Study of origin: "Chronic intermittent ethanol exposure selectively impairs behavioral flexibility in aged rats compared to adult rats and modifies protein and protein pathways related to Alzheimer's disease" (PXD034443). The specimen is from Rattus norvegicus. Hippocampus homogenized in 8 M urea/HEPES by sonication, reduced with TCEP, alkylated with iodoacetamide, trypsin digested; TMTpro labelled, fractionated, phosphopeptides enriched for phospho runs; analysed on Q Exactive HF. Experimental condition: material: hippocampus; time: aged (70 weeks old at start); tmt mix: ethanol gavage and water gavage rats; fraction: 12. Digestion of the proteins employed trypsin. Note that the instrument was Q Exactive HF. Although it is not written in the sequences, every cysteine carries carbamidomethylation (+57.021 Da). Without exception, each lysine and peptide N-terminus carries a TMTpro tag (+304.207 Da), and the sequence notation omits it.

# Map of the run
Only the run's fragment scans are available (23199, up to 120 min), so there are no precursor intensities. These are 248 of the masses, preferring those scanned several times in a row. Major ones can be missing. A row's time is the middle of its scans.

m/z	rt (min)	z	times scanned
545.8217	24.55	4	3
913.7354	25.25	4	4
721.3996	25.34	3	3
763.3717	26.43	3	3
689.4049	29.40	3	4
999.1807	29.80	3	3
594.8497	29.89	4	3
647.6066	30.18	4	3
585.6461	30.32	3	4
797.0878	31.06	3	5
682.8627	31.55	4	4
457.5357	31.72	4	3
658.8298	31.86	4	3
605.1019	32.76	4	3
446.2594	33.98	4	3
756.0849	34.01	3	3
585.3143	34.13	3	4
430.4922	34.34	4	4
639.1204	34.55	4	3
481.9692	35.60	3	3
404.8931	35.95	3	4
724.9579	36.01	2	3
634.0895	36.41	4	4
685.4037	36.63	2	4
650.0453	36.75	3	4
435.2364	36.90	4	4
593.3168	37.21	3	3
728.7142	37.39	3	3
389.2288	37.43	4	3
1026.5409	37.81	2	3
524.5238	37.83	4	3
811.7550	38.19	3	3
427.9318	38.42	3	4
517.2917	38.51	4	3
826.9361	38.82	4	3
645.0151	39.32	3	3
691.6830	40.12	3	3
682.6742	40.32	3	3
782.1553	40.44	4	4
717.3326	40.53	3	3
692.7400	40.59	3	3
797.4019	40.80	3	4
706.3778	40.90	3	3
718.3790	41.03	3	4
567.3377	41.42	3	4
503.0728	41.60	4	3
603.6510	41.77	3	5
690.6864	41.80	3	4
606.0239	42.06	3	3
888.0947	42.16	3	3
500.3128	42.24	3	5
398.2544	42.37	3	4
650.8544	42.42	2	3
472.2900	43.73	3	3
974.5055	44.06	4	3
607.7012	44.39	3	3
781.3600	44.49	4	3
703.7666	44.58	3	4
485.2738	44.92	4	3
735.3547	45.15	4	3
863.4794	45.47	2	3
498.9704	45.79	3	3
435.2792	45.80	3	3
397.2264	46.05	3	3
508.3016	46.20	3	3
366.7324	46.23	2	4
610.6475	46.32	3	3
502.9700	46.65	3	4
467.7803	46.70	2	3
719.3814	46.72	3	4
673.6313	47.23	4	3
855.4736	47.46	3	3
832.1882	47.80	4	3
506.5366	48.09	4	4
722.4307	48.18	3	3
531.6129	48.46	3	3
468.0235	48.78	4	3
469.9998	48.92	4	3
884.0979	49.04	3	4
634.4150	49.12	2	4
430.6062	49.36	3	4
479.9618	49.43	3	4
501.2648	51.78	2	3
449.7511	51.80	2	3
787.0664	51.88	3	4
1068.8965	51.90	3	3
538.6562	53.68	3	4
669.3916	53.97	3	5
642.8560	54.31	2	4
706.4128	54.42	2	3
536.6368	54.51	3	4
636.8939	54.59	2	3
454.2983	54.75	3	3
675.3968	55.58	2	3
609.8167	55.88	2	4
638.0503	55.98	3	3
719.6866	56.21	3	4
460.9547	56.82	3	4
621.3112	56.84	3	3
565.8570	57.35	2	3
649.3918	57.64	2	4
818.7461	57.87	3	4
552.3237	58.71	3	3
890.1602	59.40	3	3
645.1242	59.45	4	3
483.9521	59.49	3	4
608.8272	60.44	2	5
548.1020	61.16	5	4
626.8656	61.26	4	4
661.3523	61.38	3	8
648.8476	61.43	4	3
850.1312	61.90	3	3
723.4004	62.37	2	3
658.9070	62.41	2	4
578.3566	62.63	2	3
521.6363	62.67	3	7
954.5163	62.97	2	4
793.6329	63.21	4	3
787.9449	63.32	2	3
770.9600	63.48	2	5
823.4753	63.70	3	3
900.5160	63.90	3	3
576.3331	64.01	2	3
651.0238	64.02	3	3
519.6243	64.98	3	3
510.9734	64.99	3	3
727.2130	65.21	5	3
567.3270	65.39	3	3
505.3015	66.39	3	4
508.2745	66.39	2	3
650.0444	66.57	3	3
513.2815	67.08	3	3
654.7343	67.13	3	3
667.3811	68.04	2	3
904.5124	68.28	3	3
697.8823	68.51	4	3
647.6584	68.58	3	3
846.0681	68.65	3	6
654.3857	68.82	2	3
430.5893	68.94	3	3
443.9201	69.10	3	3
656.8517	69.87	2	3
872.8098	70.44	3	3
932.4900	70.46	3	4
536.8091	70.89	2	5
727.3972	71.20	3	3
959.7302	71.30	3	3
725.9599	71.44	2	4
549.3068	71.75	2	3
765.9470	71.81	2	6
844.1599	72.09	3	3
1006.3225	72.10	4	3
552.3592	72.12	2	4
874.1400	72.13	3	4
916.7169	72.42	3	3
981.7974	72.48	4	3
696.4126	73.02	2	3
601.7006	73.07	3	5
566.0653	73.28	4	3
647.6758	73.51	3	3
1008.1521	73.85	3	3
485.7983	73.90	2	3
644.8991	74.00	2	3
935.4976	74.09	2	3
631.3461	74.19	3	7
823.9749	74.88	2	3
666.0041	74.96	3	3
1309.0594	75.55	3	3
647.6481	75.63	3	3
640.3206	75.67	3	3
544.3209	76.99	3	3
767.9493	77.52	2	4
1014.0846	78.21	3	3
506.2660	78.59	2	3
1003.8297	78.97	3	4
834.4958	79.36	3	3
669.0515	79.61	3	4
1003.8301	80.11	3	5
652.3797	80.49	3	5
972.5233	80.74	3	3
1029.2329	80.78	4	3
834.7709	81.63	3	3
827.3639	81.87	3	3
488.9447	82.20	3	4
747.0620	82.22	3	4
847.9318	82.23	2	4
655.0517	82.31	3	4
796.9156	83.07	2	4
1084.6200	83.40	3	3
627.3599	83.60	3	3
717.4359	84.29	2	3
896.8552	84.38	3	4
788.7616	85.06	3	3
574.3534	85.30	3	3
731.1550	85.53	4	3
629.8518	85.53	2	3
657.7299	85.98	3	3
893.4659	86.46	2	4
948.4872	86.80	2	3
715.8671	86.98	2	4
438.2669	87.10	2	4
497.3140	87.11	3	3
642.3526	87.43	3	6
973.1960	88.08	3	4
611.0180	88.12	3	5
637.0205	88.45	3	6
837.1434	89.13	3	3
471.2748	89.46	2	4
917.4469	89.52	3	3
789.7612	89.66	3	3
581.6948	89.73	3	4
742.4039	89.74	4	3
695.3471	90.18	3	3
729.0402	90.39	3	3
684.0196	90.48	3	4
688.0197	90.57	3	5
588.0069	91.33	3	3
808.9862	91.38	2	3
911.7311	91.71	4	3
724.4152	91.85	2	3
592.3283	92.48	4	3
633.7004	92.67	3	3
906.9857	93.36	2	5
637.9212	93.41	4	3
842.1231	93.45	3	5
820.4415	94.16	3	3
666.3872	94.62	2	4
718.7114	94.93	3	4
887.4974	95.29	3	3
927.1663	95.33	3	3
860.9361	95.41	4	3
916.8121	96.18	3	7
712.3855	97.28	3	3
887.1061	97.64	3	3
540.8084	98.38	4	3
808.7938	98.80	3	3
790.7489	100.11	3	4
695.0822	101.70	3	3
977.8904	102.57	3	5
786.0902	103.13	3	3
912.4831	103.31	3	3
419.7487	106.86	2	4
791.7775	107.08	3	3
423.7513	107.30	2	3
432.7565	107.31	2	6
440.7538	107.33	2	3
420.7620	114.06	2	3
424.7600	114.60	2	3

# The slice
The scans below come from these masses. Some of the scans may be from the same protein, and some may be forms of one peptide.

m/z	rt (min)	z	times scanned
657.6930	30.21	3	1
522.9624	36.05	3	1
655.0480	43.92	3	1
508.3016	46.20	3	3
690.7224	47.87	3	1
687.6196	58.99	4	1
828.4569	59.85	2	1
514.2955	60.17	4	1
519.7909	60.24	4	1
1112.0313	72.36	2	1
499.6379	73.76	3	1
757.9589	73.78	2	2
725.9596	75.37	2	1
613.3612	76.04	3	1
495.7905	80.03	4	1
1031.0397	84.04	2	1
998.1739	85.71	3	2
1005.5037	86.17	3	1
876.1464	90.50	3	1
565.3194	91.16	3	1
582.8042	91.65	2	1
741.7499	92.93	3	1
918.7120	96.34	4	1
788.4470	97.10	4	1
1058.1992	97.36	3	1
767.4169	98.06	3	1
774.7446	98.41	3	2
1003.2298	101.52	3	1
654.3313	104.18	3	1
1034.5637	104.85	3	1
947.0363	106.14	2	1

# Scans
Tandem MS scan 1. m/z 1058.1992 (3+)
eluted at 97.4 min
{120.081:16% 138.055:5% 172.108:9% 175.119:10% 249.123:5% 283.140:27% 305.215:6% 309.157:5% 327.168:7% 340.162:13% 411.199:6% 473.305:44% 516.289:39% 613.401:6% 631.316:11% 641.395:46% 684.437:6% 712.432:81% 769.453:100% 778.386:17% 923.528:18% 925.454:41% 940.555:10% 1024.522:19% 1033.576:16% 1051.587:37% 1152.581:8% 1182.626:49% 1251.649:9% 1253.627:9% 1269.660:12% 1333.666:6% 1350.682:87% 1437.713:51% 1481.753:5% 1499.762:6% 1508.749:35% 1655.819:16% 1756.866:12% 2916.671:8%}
Peaks accounted for:
- y1 +R, 175.12
- y5, 516.29
- y6 +D, 631.32
- y7 +F, 778.39
- y8 +F, 925.45
- y9 +V, 1024.52
- y10 +Q, 1152.58
- y11 +T, 1253.63
- y12 +P, 1350.68
- y13 +S, 1437.71
- y14 +A, 1508.75
- y15 +F, 1655.82
- y16 +T, 1756.87
- b2 +PA, 473.31
- b4 +PA, 641.40
- b5 +A, 712.43
- b6 +G, 769.45
- b8 +PG, 923.53
- b9 +Q, 1051.59
- b10 +M, 1182.63
- b11 +S, 1269.66
- y12-NH3, 1333.67
- b9-H2O, 1033.58
- b11-H2O, 1251.65
- b13-H2O, 1499.76
- a4, 613.40
- a5, 684.44
- int(FT), 249.12
- int(PGQ), 283.14
- int(PTQ-H2O), 309.16
- int(PTQ), 327.17
- int(GPGQ), 340.16
- imm(F), 120.08
- cleaved tag, 305.22
Best hit: PAPAAGPGQMSFTFASPTQVFFDGANVR (almost certain)
Protein: ATP synthase F(1) complex subunit delta, mitochondrial (Atp5f1d, P35434)

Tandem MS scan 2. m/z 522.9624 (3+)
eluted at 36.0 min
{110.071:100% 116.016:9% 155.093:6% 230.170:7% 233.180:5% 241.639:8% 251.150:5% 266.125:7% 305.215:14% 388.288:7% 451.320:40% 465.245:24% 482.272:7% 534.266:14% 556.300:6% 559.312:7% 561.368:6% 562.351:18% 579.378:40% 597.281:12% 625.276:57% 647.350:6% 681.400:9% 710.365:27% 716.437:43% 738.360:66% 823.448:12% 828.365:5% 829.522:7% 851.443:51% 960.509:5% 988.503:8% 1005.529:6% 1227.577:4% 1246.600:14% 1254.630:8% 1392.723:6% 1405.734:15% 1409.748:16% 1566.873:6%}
Peaks accounted for:
- y1 +K, 451.32
- y2 +Q, 579.38
- y3 +H, 716.44
- y4 +L, 829.52
- b1 +C, 465.25
- b2 +C, 625.28
- b3 +L, 738.36
- b4 +L, 851.44
- b5 +H, 988.50
- y2-H2O, 561.37
- y2-NH3, 562.35
- a2, 597.28
- a3, 710.37
- a4, 823.45
- a5, 960.51
- prec, 1566.87
- int(LH), 251.15
- int(HQ), 266.13
- imm(H), 110.07
- cleaved tag, 305.22
Best hit: CCLLHQK (almost certain)
Protein: Rab3 GTPase-activating protein catalytic subunit (Fragments) (Rab3gap1, P69735)

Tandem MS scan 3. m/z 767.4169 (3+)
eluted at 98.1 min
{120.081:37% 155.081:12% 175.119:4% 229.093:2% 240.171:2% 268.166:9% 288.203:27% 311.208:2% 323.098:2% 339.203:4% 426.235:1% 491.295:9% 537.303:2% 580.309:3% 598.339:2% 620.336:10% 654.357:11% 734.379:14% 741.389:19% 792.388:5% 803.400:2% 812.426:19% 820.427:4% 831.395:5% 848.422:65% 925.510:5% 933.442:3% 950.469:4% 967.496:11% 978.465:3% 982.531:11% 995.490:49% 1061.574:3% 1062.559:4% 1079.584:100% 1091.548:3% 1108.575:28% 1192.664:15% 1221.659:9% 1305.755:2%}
Peaks accounted for:
- y1 +R, 175.12
- y2 +L, 288.20
- y6, 654.36
- y7 +S, 741.39
- y8 +A, 812.43
- y9 +L, 925.51
- y10 +G, 982.53
- y11 +P, 1079.58
- y12 +I, 1192.66
- y13 +L, 1305.76
- b1 +W, 491.30
- b2 +E, 620.34
- b3 +N, 734.38
- b4 +N, 848.42
- b5 +F, 995.49
- b6 +L, 1108.58
- b7 +I, 1221.66
- y5-NH3, 580.31
- y11-H2O, 1061.57
- y11-NH3, 1062.56
- b4-NH3, 831.40
- b5-NH3, 978.47
- b6-NH3, 1091.55
- a4, 820.43
- a5, 967.50
- int(PG), 155.08
- int(NN), 229.09
- int(IPG), 268.17
- int(PGLA), 339.20
- int(PGLAS), 426.24
- imm(F), 120.08
Best hit: WENNFLIPGLASGPPDLR (almost certain)
Protein: Rab3 GTPase-activating protein catalytic subunit (Fragments) (Rab3gap1, P69735)

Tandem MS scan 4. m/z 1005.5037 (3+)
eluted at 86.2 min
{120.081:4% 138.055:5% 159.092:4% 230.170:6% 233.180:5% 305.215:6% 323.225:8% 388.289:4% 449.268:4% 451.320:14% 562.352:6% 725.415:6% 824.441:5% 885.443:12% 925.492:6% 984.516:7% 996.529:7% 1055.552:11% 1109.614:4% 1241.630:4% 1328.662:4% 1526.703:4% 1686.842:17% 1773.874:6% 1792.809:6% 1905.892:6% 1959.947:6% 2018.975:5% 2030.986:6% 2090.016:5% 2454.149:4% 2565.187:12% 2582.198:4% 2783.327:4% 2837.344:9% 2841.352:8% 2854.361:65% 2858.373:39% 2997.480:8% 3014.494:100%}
Peaks accounted for: nothing assigned
Best hit: unidentified

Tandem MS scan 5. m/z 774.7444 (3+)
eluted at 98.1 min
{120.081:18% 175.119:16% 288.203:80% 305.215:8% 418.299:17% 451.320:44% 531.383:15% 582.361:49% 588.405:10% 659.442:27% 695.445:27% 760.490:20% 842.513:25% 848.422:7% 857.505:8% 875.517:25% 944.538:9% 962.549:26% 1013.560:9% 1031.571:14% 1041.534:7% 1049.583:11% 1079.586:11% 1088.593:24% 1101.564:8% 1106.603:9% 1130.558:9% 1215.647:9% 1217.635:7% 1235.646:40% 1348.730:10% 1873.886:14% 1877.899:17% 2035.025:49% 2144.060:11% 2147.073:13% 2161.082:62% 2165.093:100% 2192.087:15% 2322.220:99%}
Peaks accounted for:
- y1 +R, 175.12
- y2 +L, 288.20
- y11, 1079.59
- b6, 1130.56
- b16, 2035.03
- prec, 2322.22
- imm(F), 120.08
- cleaved tag, 305.22
Best hit: WENNFLIPGLASGPPDLR with a sodium ion in place of a proton (+21.982 Da) (unlocalised) (about even); alternatively LGGSSDHIDSSVTGVQRFR (less likely)
More than one peptide fits the precursor and some of the fragments.
Protein: Rab3 GTPase-activating protein catalytic subunit (Fragments) (Rab3gap1, P69735), if the peptide is right

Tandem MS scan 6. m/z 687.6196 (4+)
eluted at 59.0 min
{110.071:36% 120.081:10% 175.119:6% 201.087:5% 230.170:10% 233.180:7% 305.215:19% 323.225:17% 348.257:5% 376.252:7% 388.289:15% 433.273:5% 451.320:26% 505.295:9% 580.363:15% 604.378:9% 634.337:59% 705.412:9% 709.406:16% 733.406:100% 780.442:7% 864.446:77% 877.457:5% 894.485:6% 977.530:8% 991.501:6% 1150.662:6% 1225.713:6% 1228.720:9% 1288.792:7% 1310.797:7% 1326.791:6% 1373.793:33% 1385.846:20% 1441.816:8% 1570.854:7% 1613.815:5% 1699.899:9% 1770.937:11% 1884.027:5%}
Peaks accounted for:
- y1 +K, 451.32
- y2 +E, 580.36
- y3 +E, 709.41
- y4 +A, 780.44
- y5 +N, 894.49
- y6 +K, 1326.79
- y7 +D, 1441.82
- y8 +E, 1570.85
- y9 +E, 1699.90
- y10 +A, 1770.94
- y11 +L, 1884.03
- b1 +A, 376.25
- b2 +E, 505.30
- b3 +E, 634.34
- b4 +V, 733.41
- b5 +M, 864.45
- b6 +L, 977.53
- y5-NH3, 877.46
- a1, 348.26
- a4, 705.41
- int(AE), 201.09
- cleaved tag, 305.22
Best hit: AEEVMLAEEDKNAEEK (almost certain)
Protein: Voltage-dependent N-type calcium channel subunit alpha-1B (Cacna1b, Q02294)

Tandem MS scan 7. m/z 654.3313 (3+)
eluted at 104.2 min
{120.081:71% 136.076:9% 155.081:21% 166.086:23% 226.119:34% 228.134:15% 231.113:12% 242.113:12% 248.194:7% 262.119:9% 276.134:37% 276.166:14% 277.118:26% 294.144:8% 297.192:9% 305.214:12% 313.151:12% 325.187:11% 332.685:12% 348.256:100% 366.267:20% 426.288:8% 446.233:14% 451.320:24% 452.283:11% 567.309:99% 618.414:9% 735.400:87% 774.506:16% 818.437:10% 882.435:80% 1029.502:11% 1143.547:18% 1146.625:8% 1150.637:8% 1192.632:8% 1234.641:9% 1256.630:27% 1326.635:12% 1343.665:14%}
Peaks accounted for:
- y1 +F, 166.09
- y2 +Q, 294.14
- y8, 818.44
- b1 +F, 452.28
- b2 +D, 567.31
- b4 +PA, 735.40
- b5 +M[Oxidation], 882.44
- b6 +F, 1029.50
- b7 +N, 1143.55
- b8 +I, 1256.63
- b9 +S, 1343.67
- y2-H2O, 276.13
- y2-NH3, 277.12
- b8-CH4SO, 1192.63
- b9-NH3, 1326.64
- int(PG), 155.08
- int(PGA), 226.12
- int(NI), 228.13
- int(SPG), 242.11
- int(FN), 262.12
- int(SPGA), 313.15
- int(PGAV), 325.19
- imm(F), 120.08
- cleaved tag, 305.21
Best hit: FDPAM[Oxidation]FNISPGAVQF (almost certain)
Protein: NudC domain containing 3 (Nudcd3, A0A8I6A4I4)

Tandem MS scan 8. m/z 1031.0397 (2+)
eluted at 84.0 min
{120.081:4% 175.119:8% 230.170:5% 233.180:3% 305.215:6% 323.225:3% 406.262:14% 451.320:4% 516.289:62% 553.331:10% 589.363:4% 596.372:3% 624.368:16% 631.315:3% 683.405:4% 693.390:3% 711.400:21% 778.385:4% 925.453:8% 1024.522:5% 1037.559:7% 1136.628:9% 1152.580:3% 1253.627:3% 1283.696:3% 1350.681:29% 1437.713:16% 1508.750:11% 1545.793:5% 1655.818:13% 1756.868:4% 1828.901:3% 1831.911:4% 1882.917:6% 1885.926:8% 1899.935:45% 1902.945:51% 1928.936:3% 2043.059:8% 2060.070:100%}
Compared with scan 1, this peptide measures about 1111.51 Da lighter. Recurring here: scan 1's y8, y9, y10, y11, y12, y13, y14 and y15.
Peaks accounted for:
- y1 +R, 175.12
- y5, 516.29
- y6 +D, 631.32
- y7 +F, 778.39
- y8 +F, 925.45
- y9 +V, 1024.52
- y10 +Q, 1152.58
- y11 +T, 1253.63
- y12 +P, 1350.68
- y13 +S, 1437.71
- y14 +A, 1508.75
- y15 +F, 1655.82
- b1 +T, 406.26
- b2 +F, 553.33
- b3 +A, 624.37
- b4 +S, 711.40
- b7 +PTQ, 1037.56
- b8 +V, 1136.63
- b9 +F, 1283.70
- b11 +FD, 1545.79
- b4-H2O, 693.39
- a3, 596.37
- a4, 683.41
- imm(F), 120.08
- cleaved tag, 305.22
Best hit: TFASPTQVFFDGANVR (almost certain)
Protein: ATP synthase F(1) complex subunit delta, mitochondrial (Atp5f1d, P35434)

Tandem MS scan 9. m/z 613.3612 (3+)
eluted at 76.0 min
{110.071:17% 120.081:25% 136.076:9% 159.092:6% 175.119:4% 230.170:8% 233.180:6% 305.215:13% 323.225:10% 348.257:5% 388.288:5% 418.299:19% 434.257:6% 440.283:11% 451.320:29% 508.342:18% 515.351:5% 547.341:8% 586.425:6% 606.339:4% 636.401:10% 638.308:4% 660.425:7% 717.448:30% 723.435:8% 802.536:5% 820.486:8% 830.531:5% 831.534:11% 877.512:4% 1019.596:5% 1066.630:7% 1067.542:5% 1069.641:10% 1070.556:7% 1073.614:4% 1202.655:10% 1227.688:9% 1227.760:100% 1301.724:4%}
Peaks accounted for:
- y1 +K, 451.32
- y2 +G, 508.34
- y4 +GA, 636.40
- y5 +S, 723.44
- y6 +P, 820.49
- y7 +G, 877.51
- b1 +E, 434.26
- b2 +L, 547.34
- b3 +I, 660.43
- b4 +G, 717.45
- b5 +I, 830.53
- a5, 802.54
- cleaved tag, 305.22
Best hit: ELIGIMGPSGAGK (almost certain)
Protein: ATP-binding cassette subfamily G member 4 (Abcg4, D3ZCM3)

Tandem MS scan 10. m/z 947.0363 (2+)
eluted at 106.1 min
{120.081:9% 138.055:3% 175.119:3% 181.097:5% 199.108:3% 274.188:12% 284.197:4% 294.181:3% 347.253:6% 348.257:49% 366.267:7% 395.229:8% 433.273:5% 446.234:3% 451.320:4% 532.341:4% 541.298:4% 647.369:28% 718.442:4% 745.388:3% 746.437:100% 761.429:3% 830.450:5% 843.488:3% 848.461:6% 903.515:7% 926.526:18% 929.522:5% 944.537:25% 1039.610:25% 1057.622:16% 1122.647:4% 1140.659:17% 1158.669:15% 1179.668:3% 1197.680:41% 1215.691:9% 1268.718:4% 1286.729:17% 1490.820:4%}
Peaks accounted for:
- b1 +Q, 433.27
- b2 +V, 532.34
- b3 +D, 647.37
- b4 +V, 746.44
- b5 +P, 843.49
- b6 +T, 944.54
- b7 +L, 1057.62
- b8 +T, 1158.67
- b9 +G, 1215.69
- b10 +A, 1286.73
- b12 +FG, 1490.82
- b6-H2O, 926.53
- b7-H2O, 1039.61
- b8-H2O, 1140.66
- b9-H2O, 1197.68
- b10-H2O, 1268.72
- a4, 718.44
- int(PT-H2O), 181.10
- int(PT), 199.11
- int(GIL), 284.20
- int(PTLTGA), 541.30
- imm(F), 120.08
Best hit: QVDVPTLTGAFGILAS (almost certain)
Protein: ATP synthase F(1) complex subunit delta, mitochondrial (Atp5f1d, P35434)

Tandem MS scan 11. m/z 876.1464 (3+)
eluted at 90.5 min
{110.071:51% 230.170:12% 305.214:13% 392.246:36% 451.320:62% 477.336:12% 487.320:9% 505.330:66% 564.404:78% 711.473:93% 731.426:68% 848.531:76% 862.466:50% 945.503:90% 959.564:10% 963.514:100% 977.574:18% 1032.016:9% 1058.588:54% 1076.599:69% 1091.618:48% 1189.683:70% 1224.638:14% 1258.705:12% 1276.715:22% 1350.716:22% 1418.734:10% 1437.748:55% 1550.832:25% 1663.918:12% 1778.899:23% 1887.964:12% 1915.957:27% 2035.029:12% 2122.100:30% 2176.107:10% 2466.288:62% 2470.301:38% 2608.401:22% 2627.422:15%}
Peaks accounted for:
- y1 +K, 451.32
- y2 +L, 564.40
- y3 +F, 711.47
- y4 +H, 848.53
- y5 +E, 977.57
- y6 +N, 1091.62
- y8 +CV, 1350.72
- y9 +S, 1437.75
- y10 +L, 1550.83
- y11 +L, 1663.92
- y15, 2122.10
- b1 +S, 392.25
- b2 +L, 505.33
- b4 +PE, 731.43
- b5 +M, 862.47
- b6 +T, 963.51
- b7 +L, 1076.60
- b8 +L, 1189.68
- b9 +S, 1276.72
- b13, 1778.90
- b14 +H, 1915.96
- b15^2 +F, 1032.02
- b16 +L, 2176.11
- y5-H2O, 959.56
- b2-H2O, 487.32
- b6-H2O, 945.50
- b7-H2O, 1058.59
- b9-H2O, 1258.71
- b10-H2O, 1418.73
- a2, 477.34
- a14, 1887.96
- imm(H), 110.07
- cleaved tag, 305.21
Best hit: SLPEMTLLSCVNEHFLK (almost certain)
Protein: 5'-nucleotidase domain containing 3 (Nt5dc3, D3ZAI6)

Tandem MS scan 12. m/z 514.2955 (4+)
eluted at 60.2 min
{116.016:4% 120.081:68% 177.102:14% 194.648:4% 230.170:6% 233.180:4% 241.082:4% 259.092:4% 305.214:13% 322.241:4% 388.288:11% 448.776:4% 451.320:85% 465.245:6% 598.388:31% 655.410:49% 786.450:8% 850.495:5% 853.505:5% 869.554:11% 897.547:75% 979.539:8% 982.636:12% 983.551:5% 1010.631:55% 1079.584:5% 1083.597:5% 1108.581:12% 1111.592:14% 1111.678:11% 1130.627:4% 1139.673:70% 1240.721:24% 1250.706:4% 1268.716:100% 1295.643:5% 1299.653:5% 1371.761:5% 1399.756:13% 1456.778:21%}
Peaks accounted for:
- y1 +K, 451.32
- y2 +F, 598.39
- y3 +G, 655.41
- y4 +M, 786.45
- b1 +C, 465.25
- b2 +K, 897.55
- b3 +L, 1010.63
- b4 +E, 1139.67
- b5 +E, 1268.72
- b6 +M, 1399.76
- b7 +G, 1456.78
- b5-H2O, 1250.71
- a2, 869.55
- a3, 982.64
- a4, 1111.68
- a5, 1240.72
- a6, 1371.76
- int(EE-H2O), 241.08
- int(EE), 259.09
- imm(F), 120.08
- cleaved tag, 305.21
Best hit: CKLEEMGFK (almost certain)
Protein: Septin-11 (Septin11, B3GNI6)

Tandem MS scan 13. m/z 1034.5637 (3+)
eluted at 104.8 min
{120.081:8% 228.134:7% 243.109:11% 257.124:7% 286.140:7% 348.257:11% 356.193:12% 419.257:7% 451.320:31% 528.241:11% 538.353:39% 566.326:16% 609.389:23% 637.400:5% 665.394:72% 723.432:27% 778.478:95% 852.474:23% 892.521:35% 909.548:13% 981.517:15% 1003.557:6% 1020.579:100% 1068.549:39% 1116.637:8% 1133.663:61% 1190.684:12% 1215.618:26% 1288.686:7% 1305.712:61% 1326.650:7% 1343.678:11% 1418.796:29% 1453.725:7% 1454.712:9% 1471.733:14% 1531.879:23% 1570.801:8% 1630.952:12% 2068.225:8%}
Peaks accounted for:
- y1 +K, 451.32
- y2 +S, 538.35
- y3 +A, 609.39
- y4 +N, 723.43
- y5 +E, 852.47
- y6 +E, 981.52
- y7 +S, 1068.55
- y8 +F, 1215.62
- y9 +Q, 1343.68
- y10 +Q, 1471.73
- y11 +V, 1570.80
- b1 +N, 419.26
- b2 +F, 566.33
- b3 +V, 665.39
- b4 +I, 778.48
- b5 +N, 892.52
- b6 +Q, 1020.58
- b7 +I, 1133.66
- b8 +G, 1190.68
- b9 +D, 1305.71
- b10 +I, 1418.80
- b11 +L, 1531.88
- b12 +V, 1630.95
- y9-NH3, 1326.65
- y10-H2O, 1453.73
- y10-NH3, 1454.71
- b6-NH3, 1003.56
- b7-NH3, 1116.64
- b9-NH3, 1288.69
- a3, 637.40
- int(IN), 228.13
- int(NQ), 243.11
- int(QQ), 257.12
- int(IGD), 286.14
- int(INQ), 356.19
- imm(F), 120.08
Best hit: NFVINQIGDILVQQFSEENASK (almost certain)
Protein: Rho guanine nucleotide exchange factor 28 (Arhgef28, P0C6P5)

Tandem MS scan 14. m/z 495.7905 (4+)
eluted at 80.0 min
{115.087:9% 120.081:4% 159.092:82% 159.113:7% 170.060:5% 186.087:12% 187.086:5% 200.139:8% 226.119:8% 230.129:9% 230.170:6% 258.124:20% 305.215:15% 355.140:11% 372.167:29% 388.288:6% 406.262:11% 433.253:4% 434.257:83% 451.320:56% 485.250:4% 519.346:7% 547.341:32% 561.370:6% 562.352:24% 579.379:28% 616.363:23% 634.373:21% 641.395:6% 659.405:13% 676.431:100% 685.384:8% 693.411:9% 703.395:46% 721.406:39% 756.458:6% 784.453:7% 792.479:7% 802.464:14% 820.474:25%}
Peaks accounted for:
- y1 +K, 451.32
- y2 +Q, 579.38
- y3 +P, 676.43
- b1 +E, 434.26
- b2 +I, 547.34
- b3 +S, 634.37
- b4 +S, 721.41
- b5 +V, 820.47
- y2-H2O, 561.37
- y2-NH3, 562.35
- y3-NH3, 659.41
- b3-H2O, 616.36
- b4-H2O, 703.40
- b5-H2O, 802.46
- a1, 406.26
- a2, 519.35
- a4, 693.41
- a5, 792.48
- int(AN), 186.09
- int(PQ), 226.12
- int(WA-CO), 230.13
- int(WA), 258.12
- int(WAN), 372.17
- int(WANL), 485.25
- imm(W), 159.09
- cleaved tag, 305.22
Best hit: EISSVWANLPQK (almost certain)
Protein: Voltage-dependent N-type calcium channel subunit alpha-1B (Cacna1b, Q02294)

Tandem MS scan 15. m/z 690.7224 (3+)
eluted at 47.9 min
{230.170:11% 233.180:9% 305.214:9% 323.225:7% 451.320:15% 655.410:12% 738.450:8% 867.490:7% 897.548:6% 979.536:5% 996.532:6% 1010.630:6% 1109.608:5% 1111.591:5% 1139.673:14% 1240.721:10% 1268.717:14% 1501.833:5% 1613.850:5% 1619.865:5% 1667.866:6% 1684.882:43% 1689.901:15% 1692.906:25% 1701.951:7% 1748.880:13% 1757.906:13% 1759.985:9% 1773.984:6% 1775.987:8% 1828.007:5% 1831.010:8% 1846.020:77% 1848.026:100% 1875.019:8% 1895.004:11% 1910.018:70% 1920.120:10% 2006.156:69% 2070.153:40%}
Against scan 12, the neutral mass is about 15.99 Da heavier. The peaks in common include scan 12's b2, b3, b4, b5, y1 and y3.
Peaks accounted for:
- y1 +K, 451.32
- y3 +GF, 655.41
- b2 +CK, 897.55
- b3 +L, 1010.63
- b4 +E, 1139.67
- b5 +E, 1268.72
- y4-CH4SO, 738.45
- y5-CH4SO, 867.49
- y6-CH4SO, 996.53
- a5, 1240.72
- prec, 2070.15
- cleaved tag, 305.21
Best hit: CKLEEM[Oxidation]GFK (highly likely)
Protein: Septin-11 (Septin11, B3GNI6)

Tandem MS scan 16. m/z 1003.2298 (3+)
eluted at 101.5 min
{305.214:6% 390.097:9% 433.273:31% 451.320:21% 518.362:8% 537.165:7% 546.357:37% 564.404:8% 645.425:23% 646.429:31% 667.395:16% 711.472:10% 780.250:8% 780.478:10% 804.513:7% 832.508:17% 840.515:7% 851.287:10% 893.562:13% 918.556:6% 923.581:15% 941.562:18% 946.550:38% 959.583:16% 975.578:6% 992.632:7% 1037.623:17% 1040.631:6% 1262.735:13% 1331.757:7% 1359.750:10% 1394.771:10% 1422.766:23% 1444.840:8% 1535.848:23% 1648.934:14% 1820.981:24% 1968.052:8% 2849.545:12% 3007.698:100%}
Peaks accounted for:
- y1 +K, 451.32
- y2 +L, 564.40
- y3 +F, 711.47
- y4 +E, 840.52
- y5 +T, 941.56
- y6 +V, 1040.63
- y9 +GDF, 1359.75
- b3 +KAD, 923.58
- b4 +N, 1037.62
- b6 +PQ, 1262.74
- b7 +C, 1422.77
- b8 +L, 1535.85
- b9 +L, 1648.93
- b11 +GD, 1820.98
- b12 +F, 1968.05
- a7, 1394.77
- cleaved tag, 305.21
Best hit: KADNPQCLLGDFVTEFLK (almost certain)
Protein: Rab3 GTPase-activating protein catalytic subunit (Fragments) (Rab3gap1, P69735)

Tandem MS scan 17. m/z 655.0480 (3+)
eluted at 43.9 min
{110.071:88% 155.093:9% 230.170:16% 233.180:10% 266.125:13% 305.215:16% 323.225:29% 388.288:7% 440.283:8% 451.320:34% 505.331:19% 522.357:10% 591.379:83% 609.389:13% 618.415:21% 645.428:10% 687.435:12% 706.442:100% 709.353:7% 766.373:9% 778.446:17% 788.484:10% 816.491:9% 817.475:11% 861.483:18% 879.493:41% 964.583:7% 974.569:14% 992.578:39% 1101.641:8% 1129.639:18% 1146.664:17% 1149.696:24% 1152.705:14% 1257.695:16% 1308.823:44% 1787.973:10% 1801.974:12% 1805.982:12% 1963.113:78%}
Peaks accounted for:
- y1 +K, 451.32
- y2 +A, 522.36
- y3 +S, 609.39
- y4 +P, 706.44
- b2 +TV, 505.33
- b3 +I, 618.42
- b4 +C, 778.45
- b5 +T, 879.49
- b6 +I, 992.58
- b7 +H, 1129.64
- b8 +Q, 1257.70
- y3-H2O, 591.38
- y5-H2O, 816.49
- y5-NH3, 817.48
- b5-H2O, 861.48
- b6-H2O, 974.57
- a6, 964.58
- a7, 1101.64
- int(HQ), 266.13
- imm(H), 110.07
- cleaved tag, 305.22
Best hit: TVICTIHQPSAK (almost certain)
Protein: ATP-binding cassette subfamily G member 4 (Abcg4, D3ZCM3)

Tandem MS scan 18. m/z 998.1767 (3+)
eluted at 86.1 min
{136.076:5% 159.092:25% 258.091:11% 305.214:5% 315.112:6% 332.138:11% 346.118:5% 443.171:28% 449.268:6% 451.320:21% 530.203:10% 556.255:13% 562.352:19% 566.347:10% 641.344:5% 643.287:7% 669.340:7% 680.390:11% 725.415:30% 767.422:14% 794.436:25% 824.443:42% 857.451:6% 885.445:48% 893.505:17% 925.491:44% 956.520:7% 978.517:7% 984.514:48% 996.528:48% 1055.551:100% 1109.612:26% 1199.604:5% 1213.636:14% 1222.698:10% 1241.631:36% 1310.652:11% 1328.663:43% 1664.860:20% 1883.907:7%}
Peaks accounted for:
- y1 +K, 451.32
- y2 +D, 566.35
- y3 +N, 680.39
- y4 +S, 767.42
- y5 +G, 824.44
- y6 +T, 925.49
- y7 +A, 996.53
- y8 +L, 1109.61
- y9 +L, 1222.70
- y13, 1664.86
- b2 +GS, 449.27
- b3 +I, 562.35
- b4 +Y, 725.42
- b5 +C, 885.45
- b6 +V, 984.51
- b7 +A, 1055.55
- b8 +W, 1241.63
- b9 +S, 1328.66
- b14, 1883.91
- y7-H2O, 978.52
- b9-H2O, 1310.65
- a5, 857.45
- a6, 956.52
- a8, 1213.64
- int(PC), 258.09
- int(PCG), 315.11
- int(CGQ), 346.12
- int(PCGQ), 443.17
- int(PCGQL), 556.26
- int(PCGQLL), 669.34
- imm(Y), 136.08
- imm(W), 159.09
- cleaved tag, 305.21
Best hit: GSIYCVAWSPCGQLLATGSNDK (almost certain)
Protein: WD repeat domain 47 (Wdr47, G3V9M3)

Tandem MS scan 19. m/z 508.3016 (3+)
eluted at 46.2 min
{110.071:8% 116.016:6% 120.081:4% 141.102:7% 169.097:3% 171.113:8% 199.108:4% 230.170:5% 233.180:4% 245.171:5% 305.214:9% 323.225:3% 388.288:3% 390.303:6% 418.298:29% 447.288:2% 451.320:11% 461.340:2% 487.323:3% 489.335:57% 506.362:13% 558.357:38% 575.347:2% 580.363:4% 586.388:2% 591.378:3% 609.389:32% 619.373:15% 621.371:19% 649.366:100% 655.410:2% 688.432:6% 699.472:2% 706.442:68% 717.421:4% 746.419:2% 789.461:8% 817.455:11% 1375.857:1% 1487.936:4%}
Peaks accounted for:
- y1 +K, 451.32
- y3 +TG, 609.39
- y4 +P, 706.44
- b1 +L, 418.30
- b2 +A, 489.34
- b3 +C, 649.37
- b4 +P, 746.42
- b5 +A, 817.46
- y3-H2O, 591.38
- y4-H2O, 688.43
- a1, 390.30
- a2, 461.34
- a3, 621.37
- a5, 789.46
- int(PA-CO), 141.10
- int(PA), 169.10
- int(PT-CO), 171.11
- int(PT), 199.11
- cleaved tag, 305.21
Best hit: LACPAPTGK (almost certain)
Protein: Proline-rich transmembrane protein 3 (Prrt3, D3ZWQ0)

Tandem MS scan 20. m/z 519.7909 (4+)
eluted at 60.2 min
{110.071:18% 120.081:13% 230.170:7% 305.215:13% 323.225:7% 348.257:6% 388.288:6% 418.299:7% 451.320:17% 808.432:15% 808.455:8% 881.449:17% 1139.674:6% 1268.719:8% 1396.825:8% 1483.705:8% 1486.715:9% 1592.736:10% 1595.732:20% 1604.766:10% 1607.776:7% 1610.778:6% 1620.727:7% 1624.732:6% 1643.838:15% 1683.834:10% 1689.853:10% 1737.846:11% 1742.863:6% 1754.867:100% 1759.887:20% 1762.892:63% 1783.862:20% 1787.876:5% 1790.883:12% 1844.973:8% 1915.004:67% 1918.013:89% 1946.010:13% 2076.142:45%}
Peaks accounted for: nothing assigned
Best hit: unassigned

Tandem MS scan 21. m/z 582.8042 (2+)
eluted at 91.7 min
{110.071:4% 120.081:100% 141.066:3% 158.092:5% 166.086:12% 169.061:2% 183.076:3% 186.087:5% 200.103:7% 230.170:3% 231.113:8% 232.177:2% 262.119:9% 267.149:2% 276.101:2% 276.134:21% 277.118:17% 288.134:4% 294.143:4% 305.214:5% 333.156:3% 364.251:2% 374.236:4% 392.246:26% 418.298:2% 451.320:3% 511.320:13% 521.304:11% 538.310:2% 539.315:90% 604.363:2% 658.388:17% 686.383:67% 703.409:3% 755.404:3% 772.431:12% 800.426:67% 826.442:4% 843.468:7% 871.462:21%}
Peaks accounted for:
- y1 +F, 166.09
- y2 +Q, 294.14
- b1 +S, 392.25
- b2 +F, 539.32
- b3 +F, 686.38
- b4 +N, 800.43
- b5 +A, 871.46
- y2-H2O, 276.13
- y2-NH3, 277.12
- b2-H2O, 521.30
- a1, 364.25
- a2, 511.32
- a3, 658.39
- a4, 772.43
- a5, 843.47
- int(NA-CO), 158.09
- int(NA), 186.09
- int(AQ), 200.10
- int(FN), 262.12
- int(FNA), 333.16
- imm(F), 120.08
- cleaved tag, 305.21
Best hit: SFFNAQF (almost certain)
Protein: 5'-nucleotidase domain containing 3 (Nt5dc3, D3ZAI6)

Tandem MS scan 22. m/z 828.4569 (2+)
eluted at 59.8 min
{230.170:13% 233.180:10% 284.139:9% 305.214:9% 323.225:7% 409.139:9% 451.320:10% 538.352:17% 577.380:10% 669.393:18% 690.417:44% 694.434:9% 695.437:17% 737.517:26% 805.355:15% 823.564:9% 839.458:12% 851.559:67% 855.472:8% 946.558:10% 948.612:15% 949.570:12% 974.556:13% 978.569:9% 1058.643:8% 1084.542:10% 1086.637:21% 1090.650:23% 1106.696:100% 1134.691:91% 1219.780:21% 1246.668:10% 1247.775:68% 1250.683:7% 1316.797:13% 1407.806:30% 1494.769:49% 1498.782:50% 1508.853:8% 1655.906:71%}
Peaks accounted for:
- y3 +CTE, 409.14
- y6 +PWL, 805.36
- b1 +K, 737.52
- b2 +N, 851.56
- b3 +P, 948.61
- b4 +W, 1134.69
- b5 +L, 1247.78
- b6 +C, 1407.81
- b7 +T, 1508.85
- a2, 823.56
- a4, 1106.70
- a5, 1219.78
- prec, 1655.91
- cleaved tag, 305.21
Best hit: KNPWLCTE (almost certain)
Protein: Septin-11 (Septin11, B3GNI6)

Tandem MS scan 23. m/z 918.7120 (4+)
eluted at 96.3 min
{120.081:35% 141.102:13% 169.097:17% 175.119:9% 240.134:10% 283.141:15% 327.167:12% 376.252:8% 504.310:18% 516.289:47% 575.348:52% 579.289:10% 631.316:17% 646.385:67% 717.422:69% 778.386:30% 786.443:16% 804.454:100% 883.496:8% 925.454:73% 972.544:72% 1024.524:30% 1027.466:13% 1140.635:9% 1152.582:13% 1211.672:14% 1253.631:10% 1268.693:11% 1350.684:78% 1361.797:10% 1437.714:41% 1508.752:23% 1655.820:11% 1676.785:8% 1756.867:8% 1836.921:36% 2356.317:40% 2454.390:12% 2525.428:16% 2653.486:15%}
Relative to scan 1, the neutral mass is about 499.24 Da heavier. Shared peaks include that scan's y9, y10, y11, y12, y13, y14, y15 and y16. Moved by the same mass: scan 1's b2 to 972.54 (b8 here), b4 to 1140.64 (b10 here), b5 to 1211.67 (b11 here), b6 to 1268.69 (b12 here).
Peaks accounted for:
- y1 +R, 175.12
- y5, 516.29
- y6 +D, 631.32
- y7 +F, 778.39
- y8 +F, 925.45
- y9 +V, 1024.52
- y10 +Q, 1152.58
- y11 +T, 1253.63
- y12 +P, 1350.68
- y13 +S, 1437.71
- y14 +A, 1508.75
- y15 +F, 1655.82
- y16 +T, 1756.87
- b1 +A, 376.25
- b2 +Q, 504.31
- b3 +A, 575.35
- b4 +A, 646.39
- b5 +A, 717.42
- b6 +S, 804.45
- b8 +PA, 972.54
- b10 +PA, 1140.64
- b11 +A, 1211.67
- b12 +G, 1268.69
- b6-H2O, 786.44
- b7-H2O, 883.50
- int(PA-CO), 141.10
- int(PA), 169.10
- int(APA), 240.13
- int(PGQ), 283.14
- int(PTQ), 327.17
- imm(F), 120.08
Best hit: AQAAASPAPAAGPGQMSFTFASPTQVFFDGANVR (almost certain)
Protein: ATP synthase F(1) complex subunit delta, mitochondrial (Atp5f1d, P35434)

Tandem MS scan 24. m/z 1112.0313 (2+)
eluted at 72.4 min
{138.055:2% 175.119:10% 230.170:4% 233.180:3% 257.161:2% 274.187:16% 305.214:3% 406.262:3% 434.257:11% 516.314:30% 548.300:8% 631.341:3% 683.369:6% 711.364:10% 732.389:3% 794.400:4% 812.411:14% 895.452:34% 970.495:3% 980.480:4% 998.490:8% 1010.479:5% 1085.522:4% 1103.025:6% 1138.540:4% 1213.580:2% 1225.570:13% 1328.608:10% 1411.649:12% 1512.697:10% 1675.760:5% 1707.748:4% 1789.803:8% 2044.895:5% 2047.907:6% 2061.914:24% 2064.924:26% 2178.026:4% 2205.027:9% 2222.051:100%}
Peaks accounted for:
- y1 +R, 175.12
- y2 +V, 274.19
- y4 +LE, 516.31
- y5 +D, 631.34
- y6 +T, 732.39
- y7 +Y, 895.45
- y8 +D, 1010.48
- y9 +Q, 1138.54
- y10 +S, 1225.57
- y11 +W, 1411.65
- y12 +T, 1512.70
- y13 +Y, 1675.76
- y14 +N, 1789.80
- b1 +E, 434.26
- b2 +N, 548.30
- b3 +Y, 711.36
- b4 +T, 812.41
- b5 +W, 998.49
- b6 +S, 1085.52
- b7 +Q, 1213.58
- b8 +D, 1328.61
- b11 +YTD, 1707.75
- y2-NH3, 257.16
- b4-H2O, 794.40
- b5-H2O, 980.48
- a1, 406.26
- a3, 683.37
- a5, 970.50
- prec-H2O^2, 1103.03
- cleaved tag, 305.21
Best hit: ENYTWSQDYTDLEVR (almost certain)
Protein: NudC domain containing 3 (Nudcd3, A0A8I6A4I4)

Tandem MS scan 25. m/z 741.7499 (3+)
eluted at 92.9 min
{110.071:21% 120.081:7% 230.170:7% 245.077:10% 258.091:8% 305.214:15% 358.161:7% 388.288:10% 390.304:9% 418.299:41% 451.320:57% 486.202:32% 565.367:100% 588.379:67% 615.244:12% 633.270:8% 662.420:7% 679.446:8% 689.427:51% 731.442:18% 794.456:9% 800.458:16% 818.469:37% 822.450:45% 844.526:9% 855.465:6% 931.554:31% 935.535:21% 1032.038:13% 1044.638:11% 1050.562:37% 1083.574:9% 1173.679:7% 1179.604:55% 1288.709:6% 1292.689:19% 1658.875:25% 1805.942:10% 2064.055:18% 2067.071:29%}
Peaks accounted for:
- y1 +K, 451.32
- y2 +H, 588.38
- y3 +T, 689.43
- y4 +E, 818.47
- y5 +L, 931.55
- y6 +L, 1044.64
- y7 +E, 1173.68
- y8 +D, 1288.71
- y11 +PCL, 1658.88
- y12 +F, 1805.94
- b1 +I, 418.30
- b2 +F, 565.37
- b3 +P, 662.42
- b4 +C, 822.45
- b5 +L, 935.54
- b6 +D, 1050.56
- b7 +E, 1179.60
- b8 +L, 1292.69
- y4-H2O, 800.46
- a1, 390.30
- a4, 794.46
- int(DE), 245.08
- int(PC), 258.09
- int(LDE), 358.16
- int(PCLD), 486.20
- int(PCLDE), 615.24
- imm(H), 110.07
- imm(F), 120.08
- cleaved tag, 305.21
Best hit: IFPCLDELLETHK (almost certain)
Protein: Rho guanine nucleotide exchange factor 28 (Arhgef28, P0C6P5)

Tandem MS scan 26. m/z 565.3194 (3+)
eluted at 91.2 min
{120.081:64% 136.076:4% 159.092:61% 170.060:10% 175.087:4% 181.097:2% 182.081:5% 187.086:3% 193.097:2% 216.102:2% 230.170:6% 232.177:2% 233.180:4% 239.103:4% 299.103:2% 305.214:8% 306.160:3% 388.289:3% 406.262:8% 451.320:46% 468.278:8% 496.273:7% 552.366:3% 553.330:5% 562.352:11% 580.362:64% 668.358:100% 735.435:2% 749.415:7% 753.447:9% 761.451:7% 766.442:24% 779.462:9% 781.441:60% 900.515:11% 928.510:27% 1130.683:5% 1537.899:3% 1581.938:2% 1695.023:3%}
Peaks accounted for:
- y1 +K, 451.32
- y2 +E, 580.36
- y3 +W, 766.44
- b1 +T, 406.26
- b2 +F, 553.33
- b3 +D, 668.36
- b4 +L, 781.44
- b5 +F, 928.51
- y2-H2O, 562.35
- y3-NH3, 749.42
- a4, 753.45
- a5, 900.52
- imm(F), 120.08
- imm(W), 159.09
- cleaved tag, 305.21
Best hit: TFDLFWEK (almost certain)
Protein: Proline-rich transmembrane protein 3 (Prrt3, D3ZWQ0)

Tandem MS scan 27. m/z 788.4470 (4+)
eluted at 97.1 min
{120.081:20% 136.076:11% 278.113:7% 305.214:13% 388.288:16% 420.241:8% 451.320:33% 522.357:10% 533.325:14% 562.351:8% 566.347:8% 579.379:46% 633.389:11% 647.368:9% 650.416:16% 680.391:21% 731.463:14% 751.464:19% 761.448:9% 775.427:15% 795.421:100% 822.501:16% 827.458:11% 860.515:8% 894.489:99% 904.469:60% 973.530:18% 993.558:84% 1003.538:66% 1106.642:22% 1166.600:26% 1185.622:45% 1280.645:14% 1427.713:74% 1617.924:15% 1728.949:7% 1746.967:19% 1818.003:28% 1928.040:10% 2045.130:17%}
Peaks accounted for:
- y1 +K, 451.32
- y2 +D, 566.35
- y4 +FN, 827.46
- y7 +PNF, 1185.62
- y8 +K, 1617.92
- y9 +E, 1746.97
- y10 +A, 1818.00
- y11^2 +Q, 973.53
- y12 +V, 2045.13
- b1 +D, 420.24
- b2 +L, 533.33
- b3 +F, 680.39
- b4 +D, 795.42
- b5 +V, 894.49
- b6 +V, 993.56
- b7 +I, 1106.64
- y9-H2O, 1728.95
- y11-H2O, 1928.04
- int(EK), 562.35
- int(AEK), 633.39
- int(QAEK), 761.45
- imm(F), 120.08
- cleaved tag, 305.21
Best hit: DLFDVVIVQAEKPNFFNDK (almost certain)
Protein: 5'-nucleotidase domain containing 3 (Nt5dc3, D3ZAI6)

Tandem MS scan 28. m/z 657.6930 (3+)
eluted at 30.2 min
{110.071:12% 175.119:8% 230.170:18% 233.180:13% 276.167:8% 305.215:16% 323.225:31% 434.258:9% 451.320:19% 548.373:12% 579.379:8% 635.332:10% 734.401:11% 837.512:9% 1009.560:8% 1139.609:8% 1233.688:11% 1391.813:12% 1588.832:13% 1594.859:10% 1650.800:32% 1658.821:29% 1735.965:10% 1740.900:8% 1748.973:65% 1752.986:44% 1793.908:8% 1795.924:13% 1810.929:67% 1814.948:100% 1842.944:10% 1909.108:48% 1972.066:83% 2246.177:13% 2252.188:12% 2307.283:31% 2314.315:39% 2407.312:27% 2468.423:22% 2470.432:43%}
Peaks accounted for:
- y1 +R, 175.12
- y2 +T, 276.17
- y4 +KE, 837.51
- y6 +GD, 1009.56
- b1 +E, 434.26
- b3 +SN, 635.33
- b4 +V, 734.40
- cleaved tag, 305.22
Best hit: ESNVVEGDKETR (highly likely)
Protein: Voltage-dependent N-type calcium channel subunit alpha-1B (Cacna1b, Q02294)

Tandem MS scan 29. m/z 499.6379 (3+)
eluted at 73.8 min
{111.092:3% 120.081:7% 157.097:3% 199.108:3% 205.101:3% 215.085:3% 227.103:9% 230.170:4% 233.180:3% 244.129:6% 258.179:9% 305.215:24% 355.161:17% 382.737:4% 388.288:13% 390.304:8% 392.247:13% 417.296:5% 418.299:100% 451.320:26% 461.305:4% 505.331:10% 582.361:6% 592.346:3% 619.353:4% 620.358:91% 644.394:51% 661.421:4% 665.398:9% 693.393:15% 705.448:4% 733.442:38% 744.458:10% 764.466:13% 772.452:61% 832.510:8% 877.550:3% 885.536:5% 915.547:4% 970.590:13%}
Peaks accounted for:
- y1 +K, 451.32
- y2 +M, 582.36
- y3 +T[Dehydrated], 665.40
- y4 +V, 764.47
- y4^2, 382.74
- y5 +L, 877.55
- b1 +S, 392.25
- b2 +L, 505.33
- b3 +D, 620.36
- b4 +L, 733.44
- b5 +V, 832.51
- b6 +T[Dehydrated], 915.55
- a4, 705.45
- cleaved tag, 305.22
Best hit: SLDLVT[Dehydrated]MK (highly likely)
Protein: Septin-11 (Septin11, B3GNI6) (or a close relative)

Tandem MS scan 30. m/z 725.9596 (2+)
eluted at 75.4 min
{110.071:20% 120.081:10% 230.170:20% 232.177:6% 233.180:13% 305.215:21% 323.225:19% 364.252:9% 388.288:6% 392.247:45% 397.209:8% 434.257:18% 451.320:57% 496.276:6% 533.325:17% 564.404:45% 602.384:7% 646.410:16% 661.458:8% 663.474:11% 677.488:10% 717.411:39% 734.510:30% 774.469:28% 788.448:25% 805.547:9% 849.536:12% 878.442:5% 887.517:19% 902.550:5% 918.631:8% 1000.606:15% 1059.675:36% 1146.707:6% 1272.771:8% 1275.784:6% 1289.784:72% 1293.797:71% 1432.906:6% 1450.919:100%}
Peaks accounted for:
- y1 +K, 451.32
- y2 +L, 564.40
- y3 +V, 663.47
- y4 +A, 734.51
- y5 +D, 849.54
- y7 +PL, 1059.68
- b1 +S, 392.25
- b3 +PL, 602.38
- b4 +D, 717.41
- b5 +A, 788.45
- b6 +V, 887.52
- b7 +L, 1000.61
- a1, 364.25
- prec, 1450.92
- int(PLDA), 397.21
- int(PLDAV), 496.28
- cleaved tag, 305.22
Best hit: SPLDAVLK (almost certain)
Protein: Voltage-dependent N-type calcium channel subunit alpha-1B (Cacna1b, Q02294)

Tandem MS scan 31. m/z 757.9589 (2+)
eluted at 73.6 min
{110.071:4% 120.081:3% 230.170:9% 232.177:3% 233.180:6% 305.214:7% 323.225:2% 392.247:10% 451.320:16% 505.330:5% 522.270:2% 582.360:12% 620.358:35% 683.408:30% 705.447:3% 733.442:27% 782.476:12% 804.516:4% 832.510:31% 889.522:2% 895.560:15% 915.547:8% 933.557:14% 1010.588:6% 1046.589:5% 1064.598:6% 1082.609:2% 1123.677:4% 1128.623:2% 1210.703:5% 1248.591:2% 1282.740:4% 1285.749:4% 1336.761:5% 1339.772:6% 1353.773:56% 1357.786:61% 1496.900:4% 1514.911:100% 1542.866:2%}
Against scan 29, the neutral mass is about 18.01 Da heavier. Shared peaks include scan 29's b1, b2, b3, b4, b5, y1 and y2. Shifted by that mass: that scan's b6 to 933.56, y3 to 683.41, y4 to 782.48, y5 to 895.56.
Peaks accounted for:
- y1 +K, 451.32
- y2 +M, 582.36
- y3 +T, 683.41
- y4 +V, 782.48
- y5 +L, 895.56
- y6 +D, 1010.59
- y7 +L, 1123.68
- b1 +S, 392.25
- b2 +L, 505.33
- b3 +D, 620.36
- b4 +L, 733.44
- b5 +V, 832.51
- b6 +T, 933.56
- b7 +M, 1064.60
- b6-H2O, 915.55
- b7-H2O, 1046.59
- a4, 705.45
- a5, 804.52
- prec, 1514.91
- cleaved tag, 305.21
Best hit: SLDLVTMK (almost certain)
Protein: Septin-11 (Septin11, B3GNI6) (or a close relative)

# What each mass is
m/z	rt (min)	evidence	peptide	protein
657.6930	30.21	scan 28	ESNVVEGDKETR	Cacna1b
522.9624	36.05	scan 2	CCLLHQK	Rab3gap1
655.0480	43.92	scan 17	TVICTIHQPSAK	Abcg4
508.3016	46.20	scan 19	LACPAPTGK	Prrt3
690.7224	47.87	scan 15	CKLEEM[Oxidation]GFK	Septin11
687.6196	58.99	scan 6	AEEVMLAEEDKNAEEK	Cacna1b
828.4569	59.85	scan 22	KNPWLCTE	Septin11
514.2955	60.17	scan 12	CKLEEMGFK	Septin11
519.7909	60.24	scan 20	not assigned	-
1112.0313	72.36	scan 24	ENYTWSQDYTDLEVR	Nudcd3
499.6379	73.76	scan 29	SLDLVT[Dehydrated]MK	Septin11 (or a close relative)
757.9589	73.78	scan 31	SLDLVTMK	Septin11 (or a close relative)
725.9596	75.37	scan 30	SPLDAVLK	Cacna1b
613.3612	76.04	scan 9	ELIGIMGPSGAGK	Abcg4
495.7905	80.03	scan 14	EISSVWANLPQK	Cacna1b
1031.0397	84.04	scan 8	TFASPTQVFFDGANVR	Atp5f1d
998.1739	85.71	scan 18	GSIYCVAWSPCGQLLATGSNDK	Wdr47
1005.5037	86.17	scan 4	not assigned	-
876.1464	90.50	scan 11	SLPEMTLLSCVNEHFLK	Nt5dc3
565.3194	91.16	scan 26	TFDLFWEK	Prrt3
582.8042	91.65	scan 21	SFFNAQF	Nt5dc3
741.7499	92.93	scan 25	IFPCLDELLETHK	Arhgef28
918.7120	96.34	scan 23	AQAAASPAPAAGPGQMSFTFASPTQVFFDGANVR	Atp5f1d
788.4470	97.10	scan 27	DLFDVVIVQAEKPNFFNDK	Nt5dc3
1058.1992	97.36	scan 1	PAPAAGPGQMSFTFASPTQVFFDGANVR	Atp5f1d
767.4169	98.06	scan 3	WENNFLIPGLASGPPDLR	Rab3gap1
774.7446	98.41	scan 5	WENNFLIPGLASGPPDLR plus a sodium ion in place of a proton (+21.982 Da), site not determined (only a guess)	Rab3gap1, if the peptide is right
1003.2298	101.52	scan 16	KADNPQCLLGDFVTEFLK	Rab3gap1
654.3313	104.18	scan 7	FDPAM[Oxidation]FNISPGAVQF	Nudcd3
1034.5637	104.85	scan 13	NFVINQIGDILVQQFSEENASK	Arhgef28
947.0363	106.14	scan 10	QVDVPTLTGAFGILAS	Atp5f1d

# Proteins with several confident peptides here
- Scans 1, 8, 10 and 23: 4 peptides of ATP synthase F(1) complex subunit delta, mitochondrial (Atp5f1d, P35434). These scans cover residues 23-72 of its 168 residues.
- Scans 2, 3 and 16: 3 peptides of Rab3 GTPase-activating protein catalytic subunit (Fragments) (Rab3gap1, P69735). These scans cover residues 111-128 and 285-309 of its 775 residues. Scan 5 may belong here too.
- Scans 6, 14, 28 and 30: 4 peptides of Voltage-dependent N-type calcium channel subunit alpha-1B (Cacna1b, Q02294). These scans cover residues 395-418, 1005-1016 and 1824-1835 of its 2336 residues.
- Scans 7 and 24: 2 peptides of NudC domain containing 3 (Nudcd3, A0A8I6A4I4). These scans cover residues 190-204 and 349-363 of its 363 residues.
- Scans 9 and 17: 2 peptides of ATP-binding cassette subfamily G member 4 (Abcg4, D3ZCM3). These scans cover residues 96-108 and 252-263 of its 650 residues.
- Scans 11, 21 and 27: 3 peptides of 5'-nucleotidase domain containing 3 (Nt5dc3, D3ZAI6). These scans cover residues 218-234, 318-336 and 468-474 of its 546 residues.
- Scans 12, 15, 22, 29 and 31: 3 peptides of Septin-11 (Septin11, B3GNI6). These scans cover residues 163-170, 300-308 and 424-431 of its 431 residues. 1 of the peptides could also come from a close relative.
- Scans 13 and 25: 2 peptides of Rho guanine nucleotide exchange factor 28 (Arhgef28, P0C6P5). These scans cover residues 892-904 and 924-945 of its 1700 residues.
- Scans 19 and 26: 2 peptides of Proline-rich transmembrane protein 3 (Prrt3, D3ZWQ0). These scans cover residues 48-55 and 713-721 of its 978 residues.